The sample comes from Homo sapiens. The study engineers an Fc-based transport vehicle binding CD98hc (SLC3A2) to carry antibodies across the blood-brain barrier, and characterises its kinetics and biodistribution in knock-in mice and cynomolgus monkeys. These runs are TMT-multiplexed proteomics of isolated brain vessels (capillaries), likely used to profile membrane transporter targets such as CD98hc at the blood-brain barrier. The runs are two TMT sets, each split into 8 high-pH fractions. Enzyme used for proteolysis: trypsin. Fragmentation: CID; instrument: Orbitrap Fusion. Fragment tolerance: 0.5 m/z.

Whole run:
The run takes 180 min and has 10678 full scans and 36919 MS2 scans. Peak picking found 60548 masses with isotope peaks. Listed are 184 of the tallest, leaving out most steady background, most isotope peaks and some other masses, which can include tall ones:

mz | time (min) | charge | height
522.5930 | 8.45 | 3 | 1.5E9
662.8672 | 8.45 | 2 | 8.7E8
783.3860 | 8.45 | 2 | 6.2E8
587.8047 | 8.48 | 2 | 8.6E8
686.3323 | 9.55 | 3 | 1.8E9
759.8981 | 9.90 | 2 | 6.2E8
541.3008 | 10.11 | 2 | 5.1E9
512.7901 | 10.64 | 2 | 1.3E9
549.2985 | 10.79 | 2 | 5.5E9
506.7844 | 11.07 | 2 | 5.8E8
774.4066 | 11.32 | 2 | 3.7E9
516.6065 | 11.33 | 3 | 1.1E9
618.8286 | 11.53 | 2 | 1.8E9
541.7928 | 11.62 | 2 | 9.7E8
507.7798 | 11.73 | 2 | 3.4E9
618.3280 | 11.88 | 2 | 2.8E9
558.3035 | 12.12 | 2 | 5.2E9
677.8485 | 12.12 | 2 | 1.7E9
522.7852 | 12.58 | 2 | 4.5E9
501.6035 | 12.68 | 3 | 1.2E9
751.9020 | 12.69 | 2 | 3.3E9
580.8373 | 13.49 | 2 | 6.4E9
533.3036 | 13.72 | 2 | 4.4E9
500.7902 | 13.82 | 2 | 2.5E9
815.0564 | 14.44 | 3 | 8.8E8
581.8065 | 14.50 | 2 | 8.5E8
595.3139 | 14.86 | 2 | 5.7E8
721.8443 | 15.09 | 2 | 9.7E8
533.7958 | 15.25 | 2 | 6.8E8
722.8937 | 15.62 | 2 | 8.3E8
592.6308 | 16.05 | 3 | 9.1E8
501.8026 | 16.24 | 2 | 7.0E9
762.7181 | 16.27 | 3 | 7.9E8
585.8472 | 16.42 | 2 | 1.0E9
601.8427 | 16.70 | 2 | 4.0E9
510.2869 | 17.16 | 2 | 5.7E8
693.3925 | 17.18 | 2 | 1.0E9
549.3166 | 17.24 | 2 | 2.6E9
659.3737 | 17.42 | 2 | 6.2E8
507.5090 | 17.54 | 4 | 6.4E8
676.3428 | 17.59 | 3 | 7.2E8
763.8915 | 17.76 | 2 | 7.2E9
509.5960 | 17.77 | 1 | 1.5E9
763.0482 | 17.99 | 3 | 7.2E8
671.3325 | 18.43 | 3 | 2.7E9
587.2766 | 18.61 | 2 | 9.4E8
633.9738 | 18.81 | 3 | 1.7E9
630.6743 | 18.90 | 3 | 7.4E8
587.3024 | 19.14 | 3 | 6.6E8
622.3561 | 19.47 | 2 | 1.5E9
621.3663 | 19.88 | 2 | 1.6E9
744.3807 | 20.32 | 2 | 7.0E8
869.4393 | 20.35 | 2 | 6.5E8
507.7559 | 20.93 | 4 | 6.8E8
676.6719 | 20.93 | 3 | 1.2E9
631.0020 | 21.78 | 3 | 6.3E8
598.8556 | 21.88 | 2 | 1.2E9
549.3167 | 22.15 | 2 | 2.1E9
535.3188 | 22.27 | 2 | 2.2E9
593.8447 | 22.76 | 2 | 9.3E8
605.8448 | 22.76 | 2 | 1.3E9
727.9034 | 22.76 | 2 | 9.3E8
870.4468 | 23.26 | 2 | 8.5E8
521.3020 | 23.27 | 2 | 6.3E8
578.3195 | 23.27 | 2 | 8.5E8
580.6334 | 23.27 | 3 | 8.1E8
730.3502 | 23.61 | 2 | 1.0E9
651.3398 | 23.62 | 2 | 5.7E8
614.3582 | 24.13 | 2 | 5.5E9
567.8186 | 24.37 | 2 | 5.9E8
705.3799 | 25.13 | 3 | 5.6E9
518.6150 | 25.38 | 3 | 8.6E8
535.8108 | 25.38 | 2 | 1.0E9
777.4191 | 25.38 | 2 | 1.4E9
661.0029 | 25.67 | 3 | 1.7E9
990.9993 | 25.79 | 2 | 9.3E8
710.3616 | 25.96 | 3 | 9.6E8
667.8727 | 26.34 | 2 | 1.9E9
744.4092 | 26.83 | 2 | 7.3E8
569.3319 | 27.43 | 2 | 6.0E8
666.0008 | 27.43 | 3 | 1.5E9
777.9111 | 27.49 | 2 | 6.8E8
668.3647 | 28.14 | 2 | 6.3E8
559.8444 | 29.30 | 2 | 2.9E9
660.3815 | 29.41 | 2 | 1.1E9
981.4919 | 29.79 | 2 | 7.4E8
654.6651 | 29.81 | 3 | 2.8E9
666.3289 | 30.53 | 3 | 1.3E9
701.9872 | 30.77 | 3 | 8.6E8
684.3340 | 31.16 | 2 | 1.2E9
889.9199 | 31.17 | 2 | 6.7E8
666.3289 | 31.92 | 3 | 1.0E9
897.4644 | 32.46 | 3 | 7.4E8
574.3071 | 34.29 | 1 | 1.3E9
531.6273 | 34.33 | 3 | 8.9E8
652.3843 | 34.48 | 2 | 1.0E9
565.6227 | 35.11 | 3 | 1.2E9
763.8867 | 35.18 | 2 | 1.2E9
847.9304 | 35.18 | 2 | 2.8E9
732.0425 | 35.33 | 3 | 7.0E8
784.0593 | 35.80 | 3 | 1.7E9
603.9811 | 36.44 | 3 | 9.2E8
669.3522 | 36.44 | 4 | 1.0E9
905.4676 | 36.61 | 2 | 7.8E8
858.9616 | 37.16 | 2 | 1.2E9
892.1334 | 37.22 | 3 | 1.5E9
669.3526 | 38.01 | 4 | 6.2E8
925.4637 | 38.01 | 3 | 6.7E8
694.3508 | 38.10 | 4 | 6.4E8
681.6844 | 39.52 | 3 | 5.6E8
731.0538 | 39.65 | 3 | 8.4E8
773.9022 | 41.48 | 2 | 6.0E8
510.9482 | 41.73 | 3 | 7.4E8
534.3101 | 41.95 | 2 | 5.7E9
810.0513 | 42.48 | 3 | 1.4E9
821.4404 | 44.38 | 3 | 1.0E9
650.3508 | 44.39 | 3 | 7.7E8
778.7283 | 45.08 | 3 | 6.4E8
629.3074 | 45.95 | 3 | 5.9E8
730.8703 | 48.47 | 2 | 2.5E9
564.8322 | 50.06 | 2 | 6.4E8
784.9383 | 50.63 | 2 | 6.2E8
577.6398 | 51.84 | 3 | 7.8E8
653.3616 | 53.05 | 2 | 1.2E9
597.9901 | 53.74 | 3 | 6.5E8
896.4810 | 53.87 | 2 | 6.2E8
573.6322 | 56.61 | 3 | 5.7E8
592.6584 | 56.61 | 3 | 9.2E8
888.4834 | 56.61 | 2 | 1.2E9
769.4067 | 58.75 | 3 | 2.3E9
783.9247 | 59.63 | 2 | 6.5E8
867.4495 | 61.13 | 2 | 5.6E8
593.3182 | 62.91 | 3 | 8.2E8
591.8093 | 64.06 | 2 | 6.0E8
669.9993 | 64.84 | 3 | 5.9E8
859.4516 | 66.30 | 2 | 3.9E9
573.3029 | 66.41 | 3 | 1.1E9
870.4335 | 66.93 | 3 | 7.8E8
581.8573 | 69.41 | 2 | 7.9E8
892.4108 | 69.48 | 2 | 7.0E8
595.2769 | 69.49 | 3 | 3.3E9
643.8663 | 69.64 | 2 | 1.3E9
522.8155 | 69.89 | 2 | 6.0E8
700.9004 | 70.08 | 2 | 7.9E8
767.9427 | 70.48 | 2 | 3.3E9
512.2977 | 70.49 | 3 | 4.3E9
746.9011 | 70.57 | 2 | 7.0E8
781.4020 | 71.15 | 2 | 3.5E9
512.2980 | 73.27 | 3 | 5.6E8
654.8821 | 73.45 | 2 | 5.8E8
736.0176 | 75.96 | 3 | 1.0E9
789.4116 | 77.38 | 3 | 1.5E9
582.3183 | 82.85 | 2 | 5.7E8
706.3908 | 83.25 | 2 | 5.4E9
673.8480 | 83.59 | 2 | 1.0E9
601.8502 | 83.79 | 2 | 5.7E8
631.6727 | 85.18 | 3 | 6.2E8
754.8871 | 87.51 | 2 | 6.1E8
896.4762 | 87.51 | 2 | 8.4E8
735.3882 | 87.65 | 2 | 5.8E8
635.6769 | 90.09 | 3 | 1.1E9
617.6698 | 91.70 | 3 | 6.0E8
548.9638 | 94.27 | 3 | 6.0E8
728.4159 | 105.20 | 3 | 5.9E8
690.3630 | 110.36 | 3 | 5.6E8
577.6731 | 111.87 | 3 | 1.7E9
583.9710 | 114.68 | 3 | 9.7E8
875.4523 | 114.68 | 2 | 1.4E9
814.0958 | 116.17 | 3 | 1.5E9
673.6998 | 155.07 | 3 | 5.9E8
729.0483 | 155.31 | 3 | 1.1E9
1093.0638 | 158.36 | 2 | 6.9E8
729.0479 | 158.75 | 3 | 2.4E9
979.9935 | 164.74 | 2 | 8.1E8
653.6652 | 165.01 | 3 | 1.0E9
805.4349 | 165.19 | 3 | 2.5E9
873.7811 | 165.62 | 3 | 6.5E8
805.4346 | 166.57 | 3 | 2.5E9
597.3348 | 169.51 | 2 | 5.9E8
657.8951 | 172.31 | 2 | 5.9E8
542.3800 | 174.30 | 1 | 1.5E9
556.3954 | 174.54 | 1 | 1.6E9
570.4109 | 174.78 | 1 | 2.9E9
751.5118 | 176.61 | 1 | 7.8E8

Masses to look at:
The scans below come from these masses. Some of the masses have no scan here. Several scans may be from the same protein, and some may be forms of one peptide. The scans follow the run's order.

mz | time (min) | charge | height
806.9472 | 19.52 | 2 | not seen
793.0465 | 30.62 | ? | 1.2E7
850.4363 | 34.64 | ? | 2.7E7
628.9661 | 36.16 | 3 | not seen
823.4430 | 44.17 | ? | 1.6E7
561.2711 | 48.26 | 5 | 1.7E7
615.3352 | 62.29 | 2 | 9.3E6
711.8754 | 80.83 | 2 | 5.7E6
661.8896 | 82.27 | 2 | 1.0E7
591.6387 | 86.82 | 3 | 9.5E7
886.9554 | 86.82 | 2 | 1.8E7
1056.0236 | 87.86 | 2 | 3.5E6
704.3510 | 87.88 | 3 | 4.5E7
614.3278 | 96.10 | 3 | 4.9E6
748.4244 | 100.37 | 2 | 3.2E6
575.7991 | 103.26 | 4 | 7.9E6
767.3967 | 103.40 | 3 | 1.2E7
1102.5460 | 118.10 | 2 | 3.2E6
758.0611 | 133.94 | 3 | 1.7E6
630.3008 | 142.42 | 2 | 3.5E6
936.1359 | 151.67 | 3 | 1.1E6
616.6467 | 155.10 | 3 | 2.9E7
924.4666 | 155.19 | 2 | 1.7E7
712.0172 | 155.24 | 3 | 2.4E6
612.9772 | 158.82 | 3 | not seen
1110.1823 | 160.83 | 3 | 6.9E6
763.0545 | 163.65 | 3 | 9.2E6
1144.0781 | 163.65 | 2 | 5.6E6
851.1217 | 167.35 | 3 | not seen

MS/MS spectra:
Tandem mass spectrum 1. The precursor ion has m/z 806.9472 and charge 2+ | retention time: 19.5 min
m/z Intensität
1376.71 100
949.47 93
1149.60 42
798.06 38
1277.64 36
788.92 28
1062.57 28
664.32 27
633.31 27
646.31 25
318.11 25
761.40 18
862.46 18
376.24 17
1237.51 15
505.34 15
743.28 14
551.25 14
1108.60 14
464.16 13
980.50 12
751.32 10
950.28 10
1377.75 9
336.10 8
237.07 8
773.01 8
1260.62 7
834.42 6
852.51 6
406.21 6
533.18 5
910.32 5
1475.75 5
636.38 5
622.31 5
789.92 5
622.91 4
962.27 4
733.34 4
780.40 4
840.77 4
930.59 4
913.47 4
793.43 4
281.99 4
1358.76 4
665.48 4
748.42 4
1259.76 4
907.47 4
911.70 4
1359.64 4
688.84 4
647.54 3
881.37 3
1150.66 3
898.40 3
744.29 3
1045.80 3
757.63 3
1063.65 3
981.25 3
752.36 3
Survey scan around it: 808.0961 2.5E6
Leading candidate: HVVQSISTQQEK[+229.1629] (99%)
Protein: ATP synthase peripheral stalk subunit b, mitochondrial (ATP5PB, P24539)
Ions assigned: 376.24 is y1, 505.34 is y2, 633.31 is y3, 761.40 is y4, 862.46 is y5, 949.47 is y6, 1062.57 is y7, 1149.60 is y8, 1277.64 is y9, 1376.71 is y10, 688.84 is y10^2, 1475.75 is y11, 237.07 is b2, 336.10 is b3, 464.16 is b4, 551.25 is b5, 664.32 is b6, 751.32 is b7, 852.51 is b8, 980.50 is b9, 1108.60 is b10, 1237.51 is b11, 1259.76 is y9-H2O, 1260.62 is y9-NH3, 1358.76 is y10-H2O, 318.11 is b3-H2O, 533.18 is b5-H2O, 646.31 is b6-H2O, 733.34 is b7-H2O, 834.42 is b8-H2O, 636.38 is a6, 798.06 is prec-H2O^2, 665.48 is b6 13C, 752.36 is b7 13C, 950.28 is y6 13C, 1063.65 is y7 13C, 1150.66 is y8 13C, 1377.75 is y10 13C

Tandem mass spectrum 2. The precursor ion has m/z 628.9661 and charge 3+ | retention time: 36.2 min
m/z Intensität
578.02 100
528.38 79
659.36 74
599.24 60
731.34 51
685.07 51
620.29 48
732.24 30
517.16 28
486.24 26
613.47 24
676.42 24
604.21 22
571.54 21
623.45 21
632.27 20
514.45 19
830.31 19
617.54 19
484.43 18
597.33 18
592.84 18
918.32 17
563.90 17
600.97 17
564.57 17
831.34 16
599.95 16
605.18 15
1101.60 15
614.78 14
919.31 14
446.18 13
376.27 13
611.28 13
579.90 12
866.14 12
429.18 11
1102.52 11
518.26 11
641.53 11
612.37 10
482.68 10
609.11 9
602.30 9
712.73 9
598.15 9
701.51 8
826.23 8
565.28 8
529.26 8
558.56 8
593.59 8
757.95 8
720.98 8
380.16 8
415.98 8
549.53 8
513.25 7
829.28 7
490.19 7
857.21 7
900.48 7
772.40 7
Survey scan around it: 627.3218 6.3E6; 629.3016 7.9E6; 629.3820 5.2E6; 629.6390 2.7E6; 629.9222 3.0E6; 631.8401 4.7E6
Leading candidate: [+229.1629]-MENPGC[+57.0215]HVVDASPSR (99%)
Protein: UMP-CMP kinase 2, mitochondrial (CMPK2, Q5EBM0)
Ions assigned: 446.18 is y4, 517.16 is y5, 632.27 is y6, 731.34 is y7, 830.31 is y8, 415.98 is y8^2, 484.43 is y9^2, 592.84 is y11^2, 641.53 is y12^2, 490.19 is b2, 604.21 is b3, 918.32 is b6, 528.38 is b7^2, 578.02 is b8^2, 685.07 is b10^2, 429.18 is y4-NH3, 518.26 is y5 13C, 732.24 is y7 13C

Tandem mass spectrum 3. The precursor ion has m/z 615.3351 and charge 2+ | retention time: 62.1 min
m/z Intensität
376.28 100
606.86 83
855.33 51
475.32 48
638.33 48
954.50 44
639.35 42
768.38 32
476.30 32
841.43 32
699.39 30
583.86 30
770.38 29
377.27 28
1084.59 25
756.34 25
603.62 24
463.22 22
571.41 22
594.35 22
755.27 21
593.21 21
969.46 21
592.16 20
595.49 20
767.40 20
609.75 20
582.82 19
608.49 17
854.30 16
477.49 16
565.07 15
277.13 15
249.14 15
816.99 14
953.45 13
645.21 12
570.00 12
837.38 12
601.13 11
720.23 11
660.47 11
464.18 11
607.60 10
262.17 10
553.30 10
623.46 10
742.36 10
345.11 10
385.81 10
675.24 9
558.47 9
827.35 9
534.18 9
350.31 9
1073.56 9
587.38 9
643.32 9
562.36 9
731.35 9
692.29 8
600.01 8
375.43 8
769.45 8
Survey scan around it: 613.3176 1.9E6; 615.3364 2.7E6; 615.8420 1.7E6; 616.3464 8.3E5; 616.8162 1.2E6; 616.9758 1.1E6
Leading candidate: YLGEEYVK[+229.1629] (99%)
Protein: Serotransferrin (TF, P02787)
Ions assigned: 376.28 is y1, 475.32 is y2, 638.33 is y3, 767.40 is y4, 953.45 is y6, 277.13 is b2, 463.22 is b4, 592.16 is b5, 755.27 is b6, 854.30 is b7, 249.14 is a2, 377.27 is y1 13C

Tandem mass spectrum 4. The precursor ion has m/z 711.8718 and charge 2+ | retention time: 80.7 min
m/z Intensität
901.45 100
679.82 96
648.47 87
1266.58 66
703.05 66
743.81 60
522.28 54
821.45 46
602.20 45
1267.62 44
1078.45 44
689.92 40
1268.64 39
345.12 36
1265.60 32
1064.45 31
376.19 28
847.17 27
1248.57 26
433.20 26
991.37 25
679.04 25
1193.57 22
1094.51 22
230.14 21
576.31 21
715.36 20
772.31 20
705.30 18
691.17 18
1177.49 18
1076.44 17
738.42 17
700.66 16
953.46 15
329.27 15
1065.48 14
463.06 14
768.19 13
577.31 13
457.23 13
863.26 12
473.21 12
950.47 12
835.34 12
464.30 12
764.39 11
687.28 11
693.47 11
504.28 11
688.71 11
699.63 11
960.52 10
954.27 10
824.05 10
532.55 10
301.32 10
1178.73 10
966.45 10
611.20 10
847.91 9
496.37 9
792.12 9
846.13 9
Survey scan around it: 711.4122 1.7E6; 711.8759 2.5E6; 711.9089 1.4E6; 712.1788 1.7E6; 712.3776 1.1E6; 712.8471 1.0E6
Leading candidate: [+229.1629]-DQELGEYLAR (99%)
Protein: Secretogranin-2 (SCG2, P13521)
Ions assigned: 522.28 is y4, 821.45 is y7, 950.47 is y8, 1078.45 is y9, 345.12 is b1, 473.21 is b2, 602.20 is b3, 715.36 is b4, 772.31 is b5, 901.45 is b6, 1064.45 is b7, 1177.49 is b8, 1248.57 is b9, 504.28 is y4-H2O, 687.28 is a4, 703.05 is prec-H2O^2, 1065.48 is b7 13C

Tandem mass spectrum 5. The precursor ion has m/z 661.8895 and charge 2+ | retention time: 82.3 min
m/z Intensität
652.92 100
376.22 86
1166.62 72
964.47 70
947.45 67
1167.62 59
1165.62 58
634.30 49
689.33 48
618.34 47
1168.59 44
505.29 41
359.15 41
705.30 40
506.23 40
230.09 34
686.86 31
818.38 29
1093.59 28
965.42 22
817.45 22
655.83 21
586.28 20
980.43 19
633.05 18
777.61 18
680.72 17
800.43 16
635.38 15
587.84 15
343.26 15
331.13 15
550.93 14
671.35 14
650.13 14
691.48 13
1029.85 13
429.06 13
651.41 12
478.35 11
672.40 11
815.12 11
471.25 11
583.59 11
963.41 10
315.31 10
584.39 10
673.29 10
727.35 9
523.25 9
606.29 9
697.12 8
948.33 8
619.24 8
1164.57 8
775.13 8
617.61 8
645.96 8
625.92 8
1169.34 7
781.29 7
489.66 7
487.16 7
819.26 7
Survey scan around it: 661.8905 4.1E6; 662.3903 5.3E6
Leading candidate: [+229.1629]-EFQALEK[+229.1629] (99%)
Protein: Nucleosome assembly protein 1-like 5 (NAP1L5, Q96NT1) (or a close relative)
Ions assigned: 376.22 is y1, 505.29 is y2, 618.34 is y3, 689.33 is y4, 817.45 is y5, 964.47 is y6, 359.15 is b1, 634.30 is b3, 705.30 is b4, 818.38 is b5, 947.45 is b6, 487.16 is y2-H2O, 671.35 is y4-H2O, 331.13 is a1, 478.35 is a2, 606.29 is a3, 800.43 is b5-H2O or y5-NH3, 652.92 is prec-H2O^2, 619.24 is y3 13C, 635.38 is b3 13C, 819.26 is b5 13C, 948.33 is b6 13C, 965.42 is y6 13C

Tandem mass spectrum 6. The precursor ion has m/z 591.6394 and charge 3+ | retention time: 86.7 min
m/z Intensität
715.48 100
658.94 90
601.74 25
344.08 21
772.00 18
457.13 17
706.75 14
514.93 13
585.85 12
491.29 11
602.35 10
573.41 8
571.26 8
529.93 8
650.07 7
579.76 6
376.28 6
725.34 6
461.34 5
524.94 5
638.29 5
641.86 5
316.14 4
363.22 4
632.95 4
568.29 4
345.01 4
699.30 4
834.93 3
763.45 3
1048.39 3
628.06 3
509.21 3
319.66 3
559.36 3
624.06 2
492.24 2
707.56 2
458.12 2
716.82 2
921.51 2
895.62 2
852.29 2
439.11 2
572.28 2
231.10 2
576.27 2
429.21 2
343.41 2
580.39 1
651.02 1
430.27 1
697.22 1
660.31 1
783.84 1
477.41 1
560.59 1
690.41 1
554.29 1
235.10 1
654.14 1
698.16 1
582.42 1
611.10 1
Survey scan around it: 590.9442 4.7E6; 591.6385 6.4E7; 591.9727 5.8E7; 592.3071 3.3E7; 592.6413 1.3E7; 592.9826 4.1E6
Leading candidate: DDILNGSHPVSFDK[+229.1629] (99%)
Protein: Talin-1 (TLN1, Q9Y490)
Ions assigned: 376.28 is y1, 491.29 is y2, 638.29 is y3, 319.66 is y3^2, 725.34 is y4, 363.22 is y4^2, 461.34 is y6^2, 529.93 is y7^2, 573.41 is y8^2, 601.74 is y9^2, 658.94 is y10^2, 715.48 is y11^2, 772.00 is y12^2, 514.93 is y12^3, 344.08 is b3, 457.13 is b4, 571.26 is b5, 1048.39 is b10, 524.94 is b10^2, 568.29 is b11^2, 641.86 is b12^2, 699.30 is b13^2, 559.36 is b11-H2O^2, 316.14 is a3, 706.75 is y11-NH3^2 or y11-H2O^2, 585.85 is prec-H2O^3, 458.12 is b4 13C, 492.24 is y2 13C, 572.28 is b5 13C

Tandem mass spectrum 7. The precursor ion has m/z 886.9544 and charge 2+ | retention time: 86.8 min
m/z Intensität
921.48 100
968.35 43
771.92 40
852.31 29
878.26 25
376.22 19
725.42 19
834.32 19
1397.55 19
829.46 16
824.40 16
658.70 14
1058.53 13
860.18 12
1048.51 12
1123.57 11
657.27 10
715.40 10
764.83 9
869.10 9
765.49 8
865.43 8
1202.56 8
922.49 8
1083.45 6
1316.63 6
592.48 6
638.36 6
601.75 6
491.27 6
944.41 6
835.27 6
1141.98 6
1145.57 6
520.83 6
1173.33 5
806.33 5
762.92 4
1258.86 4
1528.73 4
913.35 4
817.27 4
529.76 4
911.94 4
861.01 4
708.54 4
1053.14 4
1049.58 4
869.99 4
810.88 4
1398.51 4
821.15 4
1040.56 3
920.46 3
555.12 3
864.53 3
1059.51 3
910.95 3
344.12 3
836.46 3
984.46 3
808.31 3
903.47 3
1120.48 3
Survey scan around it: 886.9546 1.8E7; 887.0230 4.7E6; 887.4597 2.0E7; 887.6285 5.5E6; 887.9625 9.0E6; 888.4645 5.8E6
Same neutral mass as scan 6, at another charge and at about the same time. Recurring here: scan 6's y1, y2, y3, y4, y7^2, y9^2, y10^2 and y12^2.
Leading candidate: DDILNGSHPVSFDK[+229.1629] (99%)
Protein: Talin-1 (TLN1, Q9Y490)
Ions assigned: 376.22 is y1, 491.27 is y2, 638.36 is y3, 725.42 is y4, 824.40 is y5, 921.48 is y6, 1058.53 is y7, 529.76 is y7^2, 1145.57 is y8, 1202.56 is y9, 601.75 is y9^2, 1316.63 is y10, 658.70 is y10^2, 771.92 is y12^2, 829.46 is y13^2, 344.12 is b3, 852.31 is b8, 1048.51 is b10, 1397.55 is b13, 806.33 is y5-H2O, 903.47 is y6-H2O, 1040.56 is y7-H2O, 834.32 is b8-H2O, 715.40 is y11^2 or b7, 922.49 is y6 13C, 1049.58 is b10 13C, 1059.51 is y7 13C, 1398.51 is b13 13C

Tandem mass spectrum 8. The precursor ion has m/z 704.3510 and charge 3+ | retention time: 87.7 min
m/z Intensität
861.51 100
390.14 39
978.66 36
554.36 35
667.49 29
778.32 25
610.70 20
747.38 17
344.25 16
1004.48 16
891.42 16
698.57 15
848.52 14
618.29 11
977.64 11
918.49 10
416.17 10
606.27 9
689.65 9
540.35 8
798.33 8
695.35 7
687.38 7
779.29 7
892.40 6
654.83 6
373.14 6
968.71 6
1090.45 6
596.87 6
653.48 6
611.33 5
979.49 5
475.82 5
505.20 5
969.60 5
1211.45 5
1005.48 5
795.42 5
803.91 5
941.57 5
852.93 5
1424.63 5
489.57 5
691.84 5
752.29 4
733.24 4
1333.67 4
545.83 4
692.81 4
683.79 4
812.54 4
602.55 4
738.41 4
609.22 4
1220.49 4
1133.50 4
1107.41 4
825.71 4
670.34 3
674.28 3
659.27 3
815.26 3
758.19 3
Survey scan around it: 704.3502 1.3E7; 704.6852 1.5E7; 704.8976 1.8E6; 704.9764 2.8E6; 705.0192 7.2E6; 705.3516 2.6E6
Leading candidate: [+229.1629]-ADRDQYELLC[+57.0215]LDNTR (99%)
Protein: Serotransferrin (TF, P02787)
Ions assigned: 390.14 is y3, 505.20 is y4, 618.29 is y5, 778.32 is y6, 891.42 is y7, 1004.48 is y8, 1133.50 is y9, 1424.63 is y11, 848.52 is y13^2, 416.17 is b2, 687.38 is b4, 344.25 is b4^2, 815.26 is b5, 978.66 is b6, 1107.41 is b7, 554.36 is b7^2, 1220.49 is b8, 610.70 is b8^2, 1333.67 is b9, 667.49 is b9^2, 747.38 is b10^2, 803.91 is b11^2, 861.51 is b12^2, 918.49 is b13^2, 373.14 is y3-NH3, 670.34 is b4-NH3, 798.33 is b5-NH3, 1090.45 is b7-NH3, 698.57 is prec-H2O^3, 779.29 is y6 13C, 892.40 is y7 13C, 979.49 is b6 13C, 1005.48 is y8 13C

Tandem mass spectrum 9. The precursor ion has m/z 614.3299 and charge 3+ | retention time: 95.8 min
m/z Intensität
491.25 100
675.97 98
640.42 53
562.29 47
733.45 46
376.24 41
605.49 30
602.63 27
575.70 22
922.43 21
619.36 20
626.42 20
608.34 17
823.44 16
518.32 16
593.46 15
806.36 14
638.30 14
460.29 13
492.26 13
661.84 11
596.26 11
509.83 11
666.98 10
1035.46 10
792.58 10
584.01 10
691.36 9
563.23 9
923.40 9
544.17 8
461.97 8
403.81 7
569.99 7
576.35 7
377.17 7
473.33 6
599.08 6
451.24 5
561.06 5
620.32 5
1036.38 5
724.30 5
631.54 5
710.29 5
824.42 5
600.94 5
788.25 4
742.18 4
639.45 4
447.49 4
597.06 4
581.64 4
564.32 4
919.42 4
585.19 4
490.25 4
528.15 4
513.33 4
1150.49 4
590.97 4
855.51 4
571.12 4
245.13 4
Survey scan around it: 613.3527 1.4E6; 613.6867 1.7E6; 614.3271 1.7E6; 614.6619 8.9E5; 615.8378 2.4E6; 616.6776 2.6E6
Leading candidate: VDHVQMIVLDEADK[+229.1629] (99%)
Protein: Probable ATP-dependent RNA helicase DDX6 (DDX6, P26196)
Ions assigned: 376.24 is y1, 491.25 is y2, 562.29 is y3, 691.36 is y4, 806.36 is y5, 919.42 is y6, 460.29 is y6^2, 451.24 is b4, 710.29 is b6, 823.44 is b7, 922.43 is b8, 1035.46 is b9, 518.32 is b9^2, 1150.49 is b10, 575.70 is b10^2, 640.42 is b11^2, 675.97 is b12^2, 733.45 is b13^2, 473.33 is y2-H2O, 666.98 is b12-H2O^2, 724.30 is b13-H2O^2, 608.34 is prec-H2O^3, 377.17 is y1 13C, 492.26 is y2 13C, 563.23 is y3 13C, 824.42 is b7 13C, 923.40 is b8 13C, 1036.38 is b9 13C

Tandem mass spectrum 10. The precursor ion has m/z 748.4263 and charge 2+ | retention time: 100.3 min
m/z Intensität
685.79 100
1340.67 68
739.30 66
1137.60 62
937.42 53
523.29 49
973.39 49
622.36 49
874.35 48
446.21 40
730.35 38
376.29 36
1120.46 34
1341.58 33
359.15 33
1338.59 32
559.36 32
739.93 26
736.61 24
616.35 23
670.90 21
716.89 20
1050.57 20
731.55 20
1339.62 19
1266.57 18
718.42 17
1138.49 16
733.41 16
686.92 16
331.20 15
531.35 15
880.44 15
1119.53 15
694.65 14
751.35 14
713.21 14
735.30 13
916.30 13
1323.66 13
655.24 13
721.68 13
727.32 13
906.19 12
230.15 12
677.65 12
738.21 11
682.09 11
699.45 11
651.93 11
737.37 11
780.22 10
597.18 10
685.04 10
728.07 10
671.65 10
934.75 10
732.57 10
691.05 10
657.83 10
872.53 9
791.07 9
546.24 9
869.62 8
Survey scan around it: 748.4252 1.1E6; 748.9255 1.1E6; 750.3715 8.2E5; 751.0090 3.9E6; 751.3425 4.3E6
Leading candidate: [+229.1629]-ESLGEEVFK[+229.1629] (99%)
Protein: Guanylate cyclase soluble subunit alpha-1 (GUCY1A1, Q02108)
Ions assigned: 523.29 is y2, 622.36 is y3, 751.35 is y4, 880.44 is y5, 937.42 is y6, 1050.57 is y7, 1137.60 is y8, 359.15 is b1, 446.21 is b2, 559.36 is b3, 616.35 is b4, 874.35 is b6, 973.39 is b7, 1120.46 is b8, 733.41 is y4-H2O, 1119.53 is y8-H2O, 727.32 is b5-H2O, 331.20 is a1, 531.35 is a3, 376.29 is y1 or y4^2, 739.30 is prec-H2O^2, 1138.49 is y8 13C

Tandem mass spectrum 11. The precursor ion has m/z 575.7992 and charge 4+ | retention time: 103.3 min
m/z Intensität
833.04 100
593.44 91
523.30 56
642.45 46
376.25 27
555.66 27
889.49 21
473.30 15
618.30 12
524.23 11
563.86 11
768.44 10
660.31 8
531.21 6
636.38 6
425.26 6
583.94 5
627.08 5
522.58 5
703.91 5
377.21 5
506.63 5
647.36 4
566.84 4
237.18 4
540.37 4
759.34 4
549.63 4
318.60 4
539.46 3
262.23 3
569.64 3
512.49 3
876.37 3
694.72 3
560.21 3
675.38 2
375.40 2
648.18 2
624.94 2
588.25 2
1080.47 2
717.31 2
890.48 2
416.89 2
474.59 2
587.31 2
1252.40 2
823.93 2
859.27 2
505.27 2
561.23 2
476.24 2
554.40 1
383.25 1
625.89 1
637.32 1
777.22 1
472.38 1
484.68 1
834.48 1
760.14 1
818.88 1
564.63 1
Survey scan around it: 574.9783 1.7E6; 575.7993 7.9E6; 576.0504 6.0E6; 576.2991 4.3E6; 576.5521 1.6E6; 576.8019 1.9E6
Leading candidate: STHEFLHEVPAASEEIFK[+229.1629] (98%)
Protein: Vacuolar protein sorting-associated protein 16 homolog (VPS16, Q9H269)
Ions assigned: 376.25 is y1, 523.30 is y2, 262.23 is y2^2, 636.38 is y3, 1080.47 is b9, 624.94 is b11^2, 703.91 is b13^2, 768.44 is b14^2, 833.04 is b15^2, 555.66 is b15^3, 889.49 is b16^2, 593.44 is b16^3, 642.45 is b17^3, 618.30 is y3-H2O, 759.34 is b14-H2O^2, 377.21 is y1 13C, 524.23 is y2 13C, 637.32 is y3 13C

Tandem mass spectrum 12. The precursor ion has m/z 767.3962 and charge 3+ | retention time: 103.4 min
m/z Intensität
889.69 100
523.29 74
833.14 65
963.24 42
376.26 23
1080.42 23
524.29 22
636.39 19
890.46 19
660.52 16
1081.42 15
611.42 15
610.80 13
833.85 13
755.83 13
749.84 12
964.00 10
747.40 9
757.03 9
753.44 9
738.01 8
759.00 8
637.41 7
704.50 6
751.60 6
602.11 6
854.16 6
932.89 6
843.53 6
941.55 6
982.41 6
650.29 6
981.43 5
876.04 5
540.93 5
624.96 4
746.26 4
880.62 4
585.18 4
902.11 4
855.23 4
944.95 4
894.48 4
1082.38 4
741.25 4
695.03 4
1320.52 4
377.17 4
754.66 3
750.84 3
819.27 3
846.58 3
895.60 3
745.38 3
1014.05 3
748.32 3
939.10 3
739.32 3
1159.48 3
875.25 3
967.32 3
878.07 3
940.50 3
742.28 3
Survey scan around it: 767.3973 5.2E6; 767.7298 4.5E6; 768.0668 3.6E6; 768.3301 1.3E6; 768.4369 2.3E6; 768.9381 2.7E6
Same neutral mass as scan 11, in a different charge state and at about the same time. Recurring here: that scan's b9, b11^2, b15^2, b16^2, y1, y2 and y3.
Leading candidate: STHEFLHEVPAASEEIFK[+229.1629] (98%)
Protein: Vacuolar protein sorting-associated protein 16 homolog (VPS16, Q9H269)
Ions assigned: 376.26 is y1, 523.29 is y2, 636.39 is y3, 894.48 is y5, 610.80 is y9^2, 1080.42 is b9, 540.93 is b9^2, 624.96 is b11^2, 833.14 is b15^2, 889.69 is b16^2, 963.24 is b17^2, 747.40 is y4-H2O, 1159.48 is b10-H2O, 660.52 is y10^2 or b12^2, 377.17 is y1 13C, 524.29 is y2 13C, 637.41 is y3 13C, 748.32 is y4-H2O 13C, 1081.42 is b9 13C

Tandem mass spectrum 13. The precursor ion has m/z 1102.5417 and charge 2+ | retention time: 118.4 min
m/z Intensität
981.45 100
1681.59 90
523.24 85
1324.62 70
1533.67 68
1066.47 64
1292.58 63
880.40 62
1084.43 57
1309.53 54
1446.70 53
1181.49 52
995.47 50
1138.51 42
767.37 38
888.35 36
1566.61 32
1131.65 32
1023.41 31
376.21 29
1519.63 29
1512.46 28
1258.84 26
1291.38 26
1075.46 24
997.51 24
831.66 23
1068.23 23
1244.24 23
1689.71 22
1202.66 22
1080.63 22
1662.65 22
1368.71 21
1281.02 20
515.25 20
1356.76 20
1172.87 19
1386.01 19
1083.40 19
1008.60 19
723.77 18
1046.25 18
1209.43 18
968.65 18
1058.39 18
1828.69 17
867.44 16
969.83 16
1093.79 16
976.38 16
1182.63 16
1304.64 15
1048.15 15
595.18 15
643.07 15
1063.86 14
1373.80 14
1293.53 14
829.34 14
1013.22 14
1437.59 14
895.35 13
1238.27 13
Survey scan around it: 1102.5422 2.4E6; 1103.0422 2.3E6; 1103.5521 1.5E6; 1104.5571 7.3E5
Leading candidate: IEWLESHQDADIEDFK[+229.1629] (99%)
Protein: Endoplasmic reticulum chaperone BiP (HSPA5, P11021)
Ions assigned: 376.21 is y1, 523.24 is y2, 767.37 is y4, 880.40 is y5, 995.47 is y6, 1066.47 is y7, 1181.49 is y8, 1309.53 is y9, 1446.70 is y10, 723.77 is y10^2, 1533.67 is y11, 1662.65 is y12, 888.35 is y13^2, 981.45 is y14^2, 1046.25 is y15^2, 895.35 is b7, 1023.41 is b8, 1138.51 is b9, 1209.43 is b10, 1324.62 is b11, 1437.59 is b12, 1566.61 is b13, 1681.59 is b14, 1828.69 is b15, 1292.58 is y9-NH3, 867.44 is a7, 1093.79 is prec-H2O^2, 1182.63 is y8 13C, 1293.53 is y9-NH3 13C

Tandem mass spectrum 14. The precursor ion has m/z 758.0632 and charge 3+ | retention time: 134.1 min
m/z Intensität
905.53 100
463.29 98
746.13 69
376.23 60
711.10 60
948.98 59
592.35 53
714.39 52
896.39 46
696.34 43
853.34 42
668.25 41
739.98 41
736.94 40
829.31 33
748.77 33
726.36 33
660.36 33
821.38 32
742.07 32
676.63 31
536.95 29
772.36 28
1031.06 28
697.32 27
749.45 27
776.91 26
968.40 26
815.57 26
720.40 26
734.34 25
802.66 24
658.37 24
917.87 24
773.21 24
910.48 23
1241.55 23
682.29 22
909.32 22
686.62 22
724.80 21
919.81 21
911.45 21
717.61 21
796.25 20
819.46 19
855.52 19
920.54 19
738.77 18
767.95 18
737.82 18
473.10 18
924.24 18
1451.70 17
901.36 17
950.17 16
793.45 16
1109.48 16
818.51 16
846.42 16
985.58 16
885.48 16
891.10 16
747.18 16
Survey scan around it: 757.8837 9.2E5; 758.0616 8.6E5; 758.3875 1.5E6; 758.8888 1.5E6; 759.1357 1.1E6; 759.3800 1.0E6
Leading candidate: EPNPMVQLSIQDVTQESK[+229.1629] (99%)
Protein: Extended synaptotagmin-1 (ESYT1, Q9BSJ8)
Ions assigned: 376.23 is y1, 463.29 is y2, 592.35 is y3, 720.40 is y4, 821.38 is y5, 920.54 is y6, 682.29 is y10^2, 738.77 is y11^2, 917.87 is y14^2, 668.25 is b6, 796.25 is b7, 909.32 is b8, 1109.48 is b10, 676.63 is b12^2, 1451.70 is b13, 726.36 is b13^2, 776.91 is b14^2, 905.53 is b16^2, 948.98 is b17^2, 767.95 is b14-H2O^2, 896.39 is b16-H2O^2

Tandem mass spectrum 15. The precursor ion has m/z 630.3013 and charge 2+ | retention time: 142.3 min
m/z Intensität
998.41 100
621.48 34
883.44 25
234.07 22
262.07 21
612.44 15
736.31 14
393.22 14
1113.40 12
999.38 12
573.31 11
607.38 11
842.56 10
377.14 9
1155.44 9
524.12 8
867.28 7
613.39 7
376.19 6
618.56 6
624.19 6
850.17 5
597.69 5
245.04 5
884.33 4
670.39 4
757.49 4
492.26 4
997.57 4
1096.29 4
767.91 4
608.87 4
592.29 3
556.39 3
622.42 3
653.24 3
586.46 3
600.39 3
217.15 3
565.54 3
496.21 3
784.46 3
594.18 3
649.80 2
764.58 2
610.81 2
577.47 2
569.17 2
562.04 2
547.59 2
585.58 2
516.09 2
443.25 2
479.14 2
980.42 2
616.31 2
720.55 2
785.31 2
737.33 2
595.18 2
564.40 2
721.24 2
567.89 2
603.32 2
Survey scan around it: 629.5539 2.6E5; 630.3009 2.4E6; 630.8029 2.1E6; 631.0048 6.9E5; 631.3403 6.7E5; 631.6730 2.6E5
Leading candidate: VHGVVFEDDSR (95%)
Protein: Glutamate receptor ionotropic, NMDA 2D (GRIN2D, O15399)
Ions assigned: 262.07 is y2, 377.14 is y3, 867.28 is y7, 393.22 is b4, 883.44 is b8, 998.41 is b9, 245.04 is y2-NH3, 980.42 is b9-H2O, 621.48 is prec-H2O^2, 884.33 is b8 13C, 999.38 is b9 13C

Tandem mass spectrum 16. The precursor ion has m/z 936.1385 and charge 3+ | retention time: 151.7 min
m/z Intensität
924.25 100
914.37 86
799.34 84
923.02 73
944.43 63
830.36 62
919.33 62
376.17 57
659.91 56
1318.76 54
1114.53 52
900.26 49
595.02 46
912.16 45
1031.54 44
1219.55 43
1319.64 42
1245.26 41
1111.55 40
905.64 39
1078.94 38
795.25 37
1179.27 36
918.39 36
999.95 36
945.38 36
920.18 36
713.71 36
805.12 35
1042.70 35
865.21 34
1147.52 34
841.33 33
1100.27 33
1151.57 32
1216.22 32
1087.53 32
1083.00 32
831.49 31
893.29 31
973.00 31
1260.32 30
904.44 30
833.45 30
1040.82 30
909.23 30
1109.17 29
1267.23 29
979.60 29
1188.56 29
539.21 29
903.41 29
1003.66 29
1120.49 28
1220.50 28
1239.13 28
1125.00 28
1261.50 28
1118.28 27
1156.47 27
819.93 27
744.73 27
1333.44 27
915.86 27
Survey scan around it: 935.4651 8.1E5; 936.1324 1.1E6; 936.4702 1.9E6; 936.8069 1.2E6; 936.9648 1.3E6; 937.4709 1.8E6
Leading candidate: [+229.1629]-ANNIAYEDVVGGEDWNPVEEK[+229.1629] (90%)
Protein: Secretogranin-2 (SCG2, P13521)
Ions assigned: 376.17 is y1, 830.36 is y5, 944.43 is y6, 744.73 is y11^2, 1083.00 is y17^2, 1120.49 is b8, 1219.55 is b9, 659.91 is b10^2, 1151.57 is b19^2, 1216.22 is b20^2, 923.02 is b15-H2O^2, 831.49 is y5 13C, 945.38 is y6 13C, 1220.50 is b9 13C

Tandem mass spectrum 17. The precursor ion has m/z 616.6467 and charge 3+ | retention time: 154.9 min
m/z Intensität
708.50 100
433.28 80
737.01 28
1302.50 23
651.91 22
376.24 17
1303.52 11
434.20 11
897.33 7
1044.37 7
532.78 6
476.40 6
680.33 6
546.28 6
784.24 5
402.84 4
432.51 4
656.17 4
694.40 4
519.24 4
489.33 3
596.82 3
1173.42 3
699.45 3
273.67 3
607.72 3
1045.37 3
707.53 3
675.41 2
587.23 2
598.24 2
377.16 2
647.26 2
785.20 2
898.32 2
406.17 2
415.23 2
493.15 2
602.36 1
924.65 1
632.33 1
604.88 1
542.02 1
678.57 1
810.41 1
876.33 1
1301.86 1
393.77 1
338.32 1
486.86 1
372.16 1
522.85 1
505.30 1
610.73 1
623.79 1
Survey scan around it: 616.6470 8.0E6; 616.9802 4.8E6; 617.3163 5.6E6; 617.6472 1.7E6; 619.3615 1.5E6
Leading candidate: FTDEYQLFEELGK[+229.1629] (99%)
Protein: Calcium/calmodulin-dependent protein kinase type II subunit delta (CAMK2D, Q13557)
Ions assigned: 376.24 is y1, 433.28 is y2, 546.28 is y3, 273.67 is y3^2, 675.41 is y4, 402.84 is y5^2, 476.40 is y6^2, 532.78 is y7^2, 596.82 is y8^2, 493.15 is b4, 656.17 is b5, 784.24 is b6, 897.33 is b7, 1044.37 is b8, 1173.42 is b9, 587.23 is b9^2, 1302.50 is b10, 651.91 is b10^2, 708.50 is b11^2, 737.01 is b12^2, 699.45 is b11-H2O^2, 377.16 is y1 13C, 434.20 is y2 13C, 785.20 is b6 13C, 898.32 is b7 13C, 1045.37 is b8 13C, 1303.52 is b10 13C

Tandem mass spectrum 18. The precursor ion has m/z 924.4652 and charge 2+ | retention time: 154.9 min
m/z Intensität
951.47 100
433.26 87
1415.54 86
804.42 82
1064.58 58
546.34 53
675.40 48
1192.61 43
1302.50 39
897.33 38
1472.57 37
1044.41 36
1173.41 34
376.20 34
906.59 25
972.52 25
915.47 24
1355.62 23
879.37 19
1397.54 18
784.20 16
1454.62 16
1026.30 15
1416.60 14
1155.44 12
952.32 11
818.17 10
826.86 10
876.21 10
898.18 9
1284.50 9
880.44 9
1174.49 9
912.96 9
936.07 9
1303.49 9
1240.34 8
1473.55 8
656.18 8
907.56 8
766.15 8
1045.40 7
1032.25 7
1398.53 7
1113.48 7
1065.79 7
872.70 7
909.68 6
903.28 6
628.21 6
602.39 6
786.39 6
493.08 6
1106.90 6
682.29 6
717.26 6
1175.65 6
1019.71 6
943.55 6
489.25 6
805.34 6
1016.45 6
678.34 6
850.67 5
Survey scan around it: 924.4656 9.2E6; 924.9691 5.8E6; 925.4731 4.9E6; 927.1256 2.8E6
Same neutral mass as scan 17, at another charge and at about the same time. Recurring here: scan 17's b7, b8, b9, b10, y1, y2, y3 and y4.
Leading candidate: FTDEYQLFEELGK[+229.1629] (99%)
Protein: Calcium/calmodulin-dependent protein kinase type II subunit delta (CAMK2D, Q13557)
Ions assigned: 376.20 is y1, 433.26 is y2, 546.34 is y3, 675.40 is y4, 804.42 is y5, 951.47 is y6, 1064.58 is y7, 1192.61 is y8, 1355.62 is y9, 678.34 is y9^2, 493.08 is b4, 656.18 is b5, 784.20 is b6, 897.33 is b7, 1044.41 is b8, 1173.41 is b9, 1302.50 is b10, 1415.54 is b11, 1472.57 is b12, 786.39 is y5-H2O, 766.15 is b6-H2O, 879.37 is b7-H2O, 1155.44 is b9-H2O, 1284.50 is b10-H2O, 1397.54 is b11-H2O, 1454.62 is b12-H2O, 628.21 is a5, 1016.45 is a8, 915.47 is prec-H2O^2, 805.34 is y5 13C, 880.44 is b7-H2O 13C, 898.18 is b7 13C, 952.32 is y6 13C, 1045.40 is b8 13C, 1174.49 is b9 13C, 1303.49 is b10 13C, 1416.60 is b11 13C, 1473.55 is b12 13C

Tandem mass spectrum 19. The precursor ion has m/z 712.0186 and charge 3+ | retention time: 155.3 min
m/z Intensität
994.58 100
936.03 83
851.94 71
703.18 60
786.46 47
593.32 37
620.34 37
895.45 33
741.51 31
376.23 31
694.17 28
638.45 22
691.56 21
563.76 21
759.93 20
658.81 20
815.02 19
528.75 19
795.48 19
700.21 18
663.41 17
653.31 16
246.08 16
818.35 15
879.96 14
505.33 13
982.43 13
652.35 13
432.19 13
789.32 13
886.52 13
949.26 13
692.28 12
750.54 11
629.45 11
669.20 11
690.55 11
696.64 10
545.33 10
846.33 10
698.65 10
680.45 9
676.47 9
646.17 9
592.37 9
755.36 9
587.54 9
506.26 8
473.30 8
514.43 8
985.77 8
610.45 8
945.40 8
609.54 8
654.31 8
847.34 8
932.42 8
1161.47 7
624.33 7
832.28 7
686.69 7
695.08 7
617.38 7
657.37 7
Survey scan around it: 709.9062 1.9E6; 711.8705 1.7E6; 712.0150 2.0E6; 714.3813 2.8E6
Leading candidate: [+229.1629]-AQEAC[+57.0215]GPLEMDSALSVVQ (90%)
Protein: Talin-1 (TLN1, Q9Y490)
Ions assigned: 246.08 is y2, 432.19 is y4, 545.33 is y5, 703.18 is y7, 818.35 is y8, 949.26 is y9, 629.45 is b4, 789.32 is b5, 846.33 is b6, 593.32 is b9^2, 658.81 is b10^2, 759.93 is b12^2, 795.48 is b13^2, 851.94 is b14^2, 895.45 is b15^2, 945.40 is b16^2, 994.58 is b17^2, 932.42 is y9-NH3, 786.46 is b13-H2O^2, 886.52 is b15-H2O^2, 936.03 is b16-H2O^2

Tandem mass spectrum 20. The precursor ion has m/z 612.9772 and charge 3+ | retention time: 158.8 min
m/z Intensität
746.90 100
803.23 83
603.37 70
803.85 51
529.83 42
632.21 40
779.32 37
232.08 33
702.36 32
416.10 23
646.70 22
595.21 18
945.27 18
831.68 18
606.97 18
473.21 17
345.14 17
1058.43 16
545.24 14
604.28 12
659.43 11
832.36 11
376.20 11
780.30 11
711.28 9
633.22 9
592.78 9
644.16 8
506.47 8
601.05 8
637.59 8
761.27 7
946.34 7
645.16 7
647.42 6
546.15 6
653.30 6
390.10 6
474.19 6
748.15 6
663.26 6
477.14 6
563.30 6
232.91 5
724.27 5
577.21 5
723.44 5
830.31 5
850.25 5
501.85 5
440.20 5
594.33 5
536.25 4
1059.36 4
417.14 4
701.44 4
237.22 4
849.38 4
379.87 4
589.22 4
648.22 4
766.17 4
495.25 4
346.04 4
Leading candidate: [+229.1629]-GEDIGEDLFSEALGR (99%)
Protein: GH3 domain-containing protein (GHDC, Q8N2G8)
Ions assigned: 232.08 is y2, 345.14 is y3, 545.24 is y5, 632.21 is y6, 779.32 is y7, 390.10 is y7^2, 644.16 is b4, 830.31 is b6, 945.27 is b7, 473.21 is b7^2, 1058.43 is b8, 529.83 is b8^2, 603.37 is b9^2, 646.70 is b10^2, 746.90 is b12^2, 803.23 is b13^2, 831.68 is b14^2, 761.27 is y7-H2O, 416.10 is b2 or y4, 702.36 is b11-H2O^2 or y13-H2O^2, 711.28 is y13^2 or b11^2, 606.97 is prec-H2O^3, 546.15 is y5 13C, 633.22 is y6 13C, 780.30 is y7 13C, 946.34 is b7 13C, 1059.36 is b8 13C

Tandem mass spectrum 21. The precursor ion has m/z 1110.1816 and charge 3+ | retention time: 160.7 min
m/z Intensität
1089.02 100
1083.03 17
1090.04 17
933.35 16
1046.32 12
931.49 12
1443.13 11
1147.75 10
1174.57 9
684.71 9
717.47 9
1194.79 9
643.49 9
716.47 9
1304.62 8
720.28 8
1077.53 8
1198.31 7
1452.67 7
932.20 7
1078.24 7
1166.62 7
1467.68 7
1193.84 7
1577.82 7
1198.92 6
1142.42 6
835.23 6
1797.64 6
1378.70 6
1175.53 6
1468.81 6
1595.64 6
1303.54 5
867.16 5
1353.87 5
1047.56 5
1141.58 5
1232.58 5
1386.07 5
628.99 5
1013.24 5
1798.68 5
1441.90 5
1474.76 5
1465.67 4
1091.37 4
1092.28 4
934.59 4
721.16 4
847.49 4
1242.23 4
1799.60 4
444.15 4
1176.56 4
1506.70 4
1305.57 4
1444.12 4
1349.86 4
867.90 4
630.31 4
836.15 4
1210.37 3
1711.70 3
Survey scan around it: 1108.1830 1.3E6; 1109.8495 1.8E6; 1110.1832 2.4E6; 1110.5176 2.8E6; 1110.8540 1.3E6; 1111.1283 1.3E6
Leading candidate: [+229.1629]-VDEFPLC[+57.0215]GHM[+15.9949]VSDEYEQ[+0.9840]LSSEALEAAR (70%); or [+229.1629]-VDEFP[+15.9949]LC[+57.0215]GHMVSDEYEQ[+0.9840]LSSEALEAAR (5%)
Same sequence; the site is what is uncertain.
Protein: Large ribosomal subunit protein uL16 (RPL10, P27635), if the peptide is right
Ions assigned (best match): 630.31 is y6, 933.35 is y9, 1046.32 is y10, 1304.62 is y12, 1467.68 is y13, 1711.70 is y15, 1091.37 is y19^2, 1378.70 is y24^2, 1443.13 is y25^2, 444.15 is b2, 720.28 is b4, 1147.75 is b8, 716.47 is b10^2, 931.49 is b14^2, 1077.53 is b16^2, 1242.23 is b19^2, 1506.70 is b24^2, 1577.82 is b26^2, 721.16 is b4 13C, 1305.57 is y12 13C, 1468.81 is y13 13C

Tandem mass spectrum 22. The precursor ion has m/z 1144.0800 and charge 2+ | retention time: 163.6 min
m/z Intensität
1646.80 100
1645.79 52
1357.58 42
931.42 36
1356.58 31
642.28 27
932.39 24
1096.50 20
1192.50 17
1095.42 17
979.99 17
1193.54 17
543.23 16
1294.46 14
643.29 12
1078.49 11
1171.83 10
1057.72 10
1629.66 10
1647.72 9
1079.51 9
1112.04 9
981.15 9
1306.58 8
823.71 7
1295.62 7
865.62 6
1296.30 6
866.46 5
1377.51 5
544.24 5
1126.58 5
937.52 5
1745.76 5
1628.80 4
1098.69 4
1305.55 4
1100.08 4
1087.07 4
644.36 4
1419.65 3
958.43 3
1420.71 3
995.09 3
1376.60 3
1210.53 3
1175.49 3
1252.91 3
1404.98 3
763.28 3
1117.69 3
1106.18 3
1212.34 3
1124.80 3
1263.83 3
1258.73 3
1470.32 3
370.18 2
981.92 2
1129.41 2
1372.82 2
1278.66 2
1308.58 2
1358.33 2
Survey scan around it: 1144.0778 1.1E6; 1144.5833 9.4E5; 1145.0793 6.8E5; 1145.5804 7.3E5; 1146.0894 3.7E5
Leading candidate: [+42.0106]-MLQQVPENINFPAEEEK[+229.1629] (99%)
Protein: Isoleucine--tRNA ligase, cytoplasmic (IARS1, P41252)
Ions assigned: 763.28 is y4, 931.42 is y6, 1078.49 is y7, 1192.50 is y8, 1305.55 is y9, 1419.65 is y10, 1645.79 is y12, 1057.72 is y16^2, 543.23 is b4, 642.28 is b5, 1095.42 is b9, 1356.58 is b11, 1175.49 is y8-NH3, 1628.80 is y12-NH3, 544.24 is b4 13C, 643.29 is b5 13C, 932.39 is y6 13C, 1079.51 is y7 13C, 1420.71 is y10 13C

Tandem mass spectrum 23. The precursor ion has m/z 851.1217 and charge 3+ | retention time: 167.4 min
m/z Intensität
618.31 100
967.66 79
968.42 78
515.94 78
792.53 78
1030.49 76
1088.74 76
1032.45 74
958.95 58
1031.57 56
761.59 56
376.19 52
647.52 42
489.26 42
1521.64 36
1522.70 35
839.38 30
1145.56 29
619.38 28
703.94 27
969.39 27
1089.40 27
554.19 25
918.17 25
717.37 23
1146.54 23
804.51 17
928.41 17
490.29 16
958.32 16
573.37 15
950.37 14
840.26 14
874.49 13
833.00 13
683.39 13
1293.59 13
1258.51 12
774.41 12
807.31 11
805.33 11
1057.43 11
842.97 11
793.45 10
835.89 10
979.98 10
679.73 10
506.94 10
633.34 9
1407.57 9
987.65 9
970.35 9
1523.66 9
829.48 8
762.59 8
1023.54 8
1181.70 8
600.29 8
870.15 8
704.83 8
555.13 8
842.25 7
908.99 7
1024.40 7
Leading candidate: EAHQLFLEPEVLDPESVELK[+229.1629] (99%)
Protein: Flap endonuclease 1 (FEN1, P39748)
Ions assigned: 376.19 is y1, 489.26 is y2, 618.31 is y3, 717.37 is y4, 804.51 is y5, 1030.49 is y7, 515.94 is y7^2, 1145.56 is y8, 573.37 is y8^2, 1258.51 is y9, 679.73 is y10^2, 792.53 is y12^2, 839.38 is b7, 1293.59 is b11, 647.52 is b11^2, 703.94 is b12^2, 1521.64 is b13, 761.59 is b13^2, 874.49 is b15^2, 918.17 is b16^2, 967.66 is b17^2, 1032.45 is b18^2, 1088.74 is b19^2, 600.29 is y3-H2O, 950.37 is b8-H2O, 908.99 is b16-H2O^2, 490.29 is y2 13C, 619.38 is y3 13C, 805.33 is y5 13C, 840.26 is b7 13C, 1031.57 is y7 13C, 1146.54 is y8 13C, 1522.70 is b13 13C

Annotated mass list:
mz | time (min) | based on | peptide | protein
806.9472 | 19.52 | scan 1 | HVVQSISTQQEK[+229.1629] | ATP5PB
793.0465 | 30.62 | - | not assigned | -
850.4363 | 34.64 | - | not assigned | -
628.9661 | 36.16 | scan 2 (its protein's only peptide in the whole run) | [+229.1629]-MENPGC[+57.0215]HVVDASPSR | CMPK2 (rests on one peptide)
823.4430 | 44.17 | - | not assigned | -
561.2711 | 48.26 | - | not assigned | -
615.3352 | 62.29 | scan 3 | YLGEEYVK[+229.1629] | TF
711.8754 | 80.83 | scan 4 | [+229.1629]-DQELGEYLAR | SCG2
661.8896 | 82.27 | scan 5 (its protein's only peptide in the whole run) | [+229.1629]-EFQALEK[+229.1629] | NAP1L5 (or a close relative) (rests on one peptide)
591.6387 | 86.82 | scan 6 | DDILNGSHPVSFDK[+229.1629] | TLN1
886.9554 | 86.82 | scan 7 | DDILNGSHPVSFDK[+229.1629] | TLN1
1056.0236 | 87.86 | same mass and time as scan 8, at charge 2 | [+229.1629]-ADRDQYELLC[+57.0215]LDNTR | TF
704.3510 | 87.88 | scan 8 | [+229.1629]-ADRDQYELLC[+57.0215]LDNTR | TF
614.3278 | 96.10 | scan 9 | VDHVQMIVLDEADK[+229.1629] | DDX6
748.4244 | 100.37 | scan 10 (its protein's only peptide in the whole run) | [+229.1629]-ESLGEEVFK[+229.1629] | GUCY1A1 (rests on one peptide)
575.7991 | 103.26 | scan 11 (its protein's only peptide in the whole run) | STHEFLHEVPAASEEIFK[+229.1629] | VPS16 (rests on one peptide)
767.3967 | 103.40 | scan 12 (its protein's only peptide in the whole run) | STHEFLHEVPAASEEIFK[+229.1629] | VPS16 (rests on one peptide)
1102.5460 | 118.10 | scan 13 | IEWLESHQDADIEDFK[+229.1629] | HSPA5
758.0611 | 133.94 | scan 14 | EPNPMVQLSIQDVTQESK[+229.1629] | ESYT1
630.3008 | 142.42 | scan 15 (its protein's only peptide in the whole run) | VHGVVFEDDSR | GRIN2D (rests on one peptide)
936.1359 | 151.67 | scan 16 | [+229.1629]-ANNIAYEDVVGGEDWNPVEEK[+229.1629] | SCG2
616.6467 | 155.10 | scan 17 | FTDEYQLFEELGK[+229.1629] | CAMK2D
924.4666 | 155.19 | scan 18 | FTDEYQLFEELGK[+229.1629] | CAMK2D
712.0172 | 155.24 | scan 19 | [+229.1629]-AQEAC[+57.0215]GPLEMDSALSVVQ | TLN1
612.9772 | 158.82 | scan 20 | [+229.1629]-GEDIGEDLFSEALGR | GHDC
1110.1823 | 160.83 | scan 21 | [+229.1629]-VDEFPLC[+57.0215]GHM[+15.9949]VSDEYEQ[+0.9840]LSSEALEAAR (uncertain) | RPL10, if the peptide is right
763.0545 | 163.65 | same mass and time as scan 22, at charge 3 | [+42.0106]-MLQQVPENINFPAEEEK[+229.1629] | IARS1
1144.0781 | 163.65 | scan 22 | [+42.0106]-MLQQVPENINFPAEEEK[+229.1629] | IARS1
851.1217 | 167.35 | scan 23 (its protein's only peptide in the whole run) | EAHQLFLEPEVLDPESVELK[+229.1629] | FEN1 (rests on one peptide)

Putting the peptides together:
- Scans 3 and 8: 2 peptides of Serotransferrin (TF, P02787). These scans cover residues 237-251 and 669-676 of its 698 residues.
- Scans 4 and 16: 2 peptides of Secretogranin-2 (SCG2, P13521). These scans cover residues 236-256 and 501-510 of its 617 residues.
- Scans 6, 7 and 19: 2 peptides of Talin-1 (TLN1, Q9Y490). These scans cover residues 221-234 and 1041-1058 of its 2541 residues.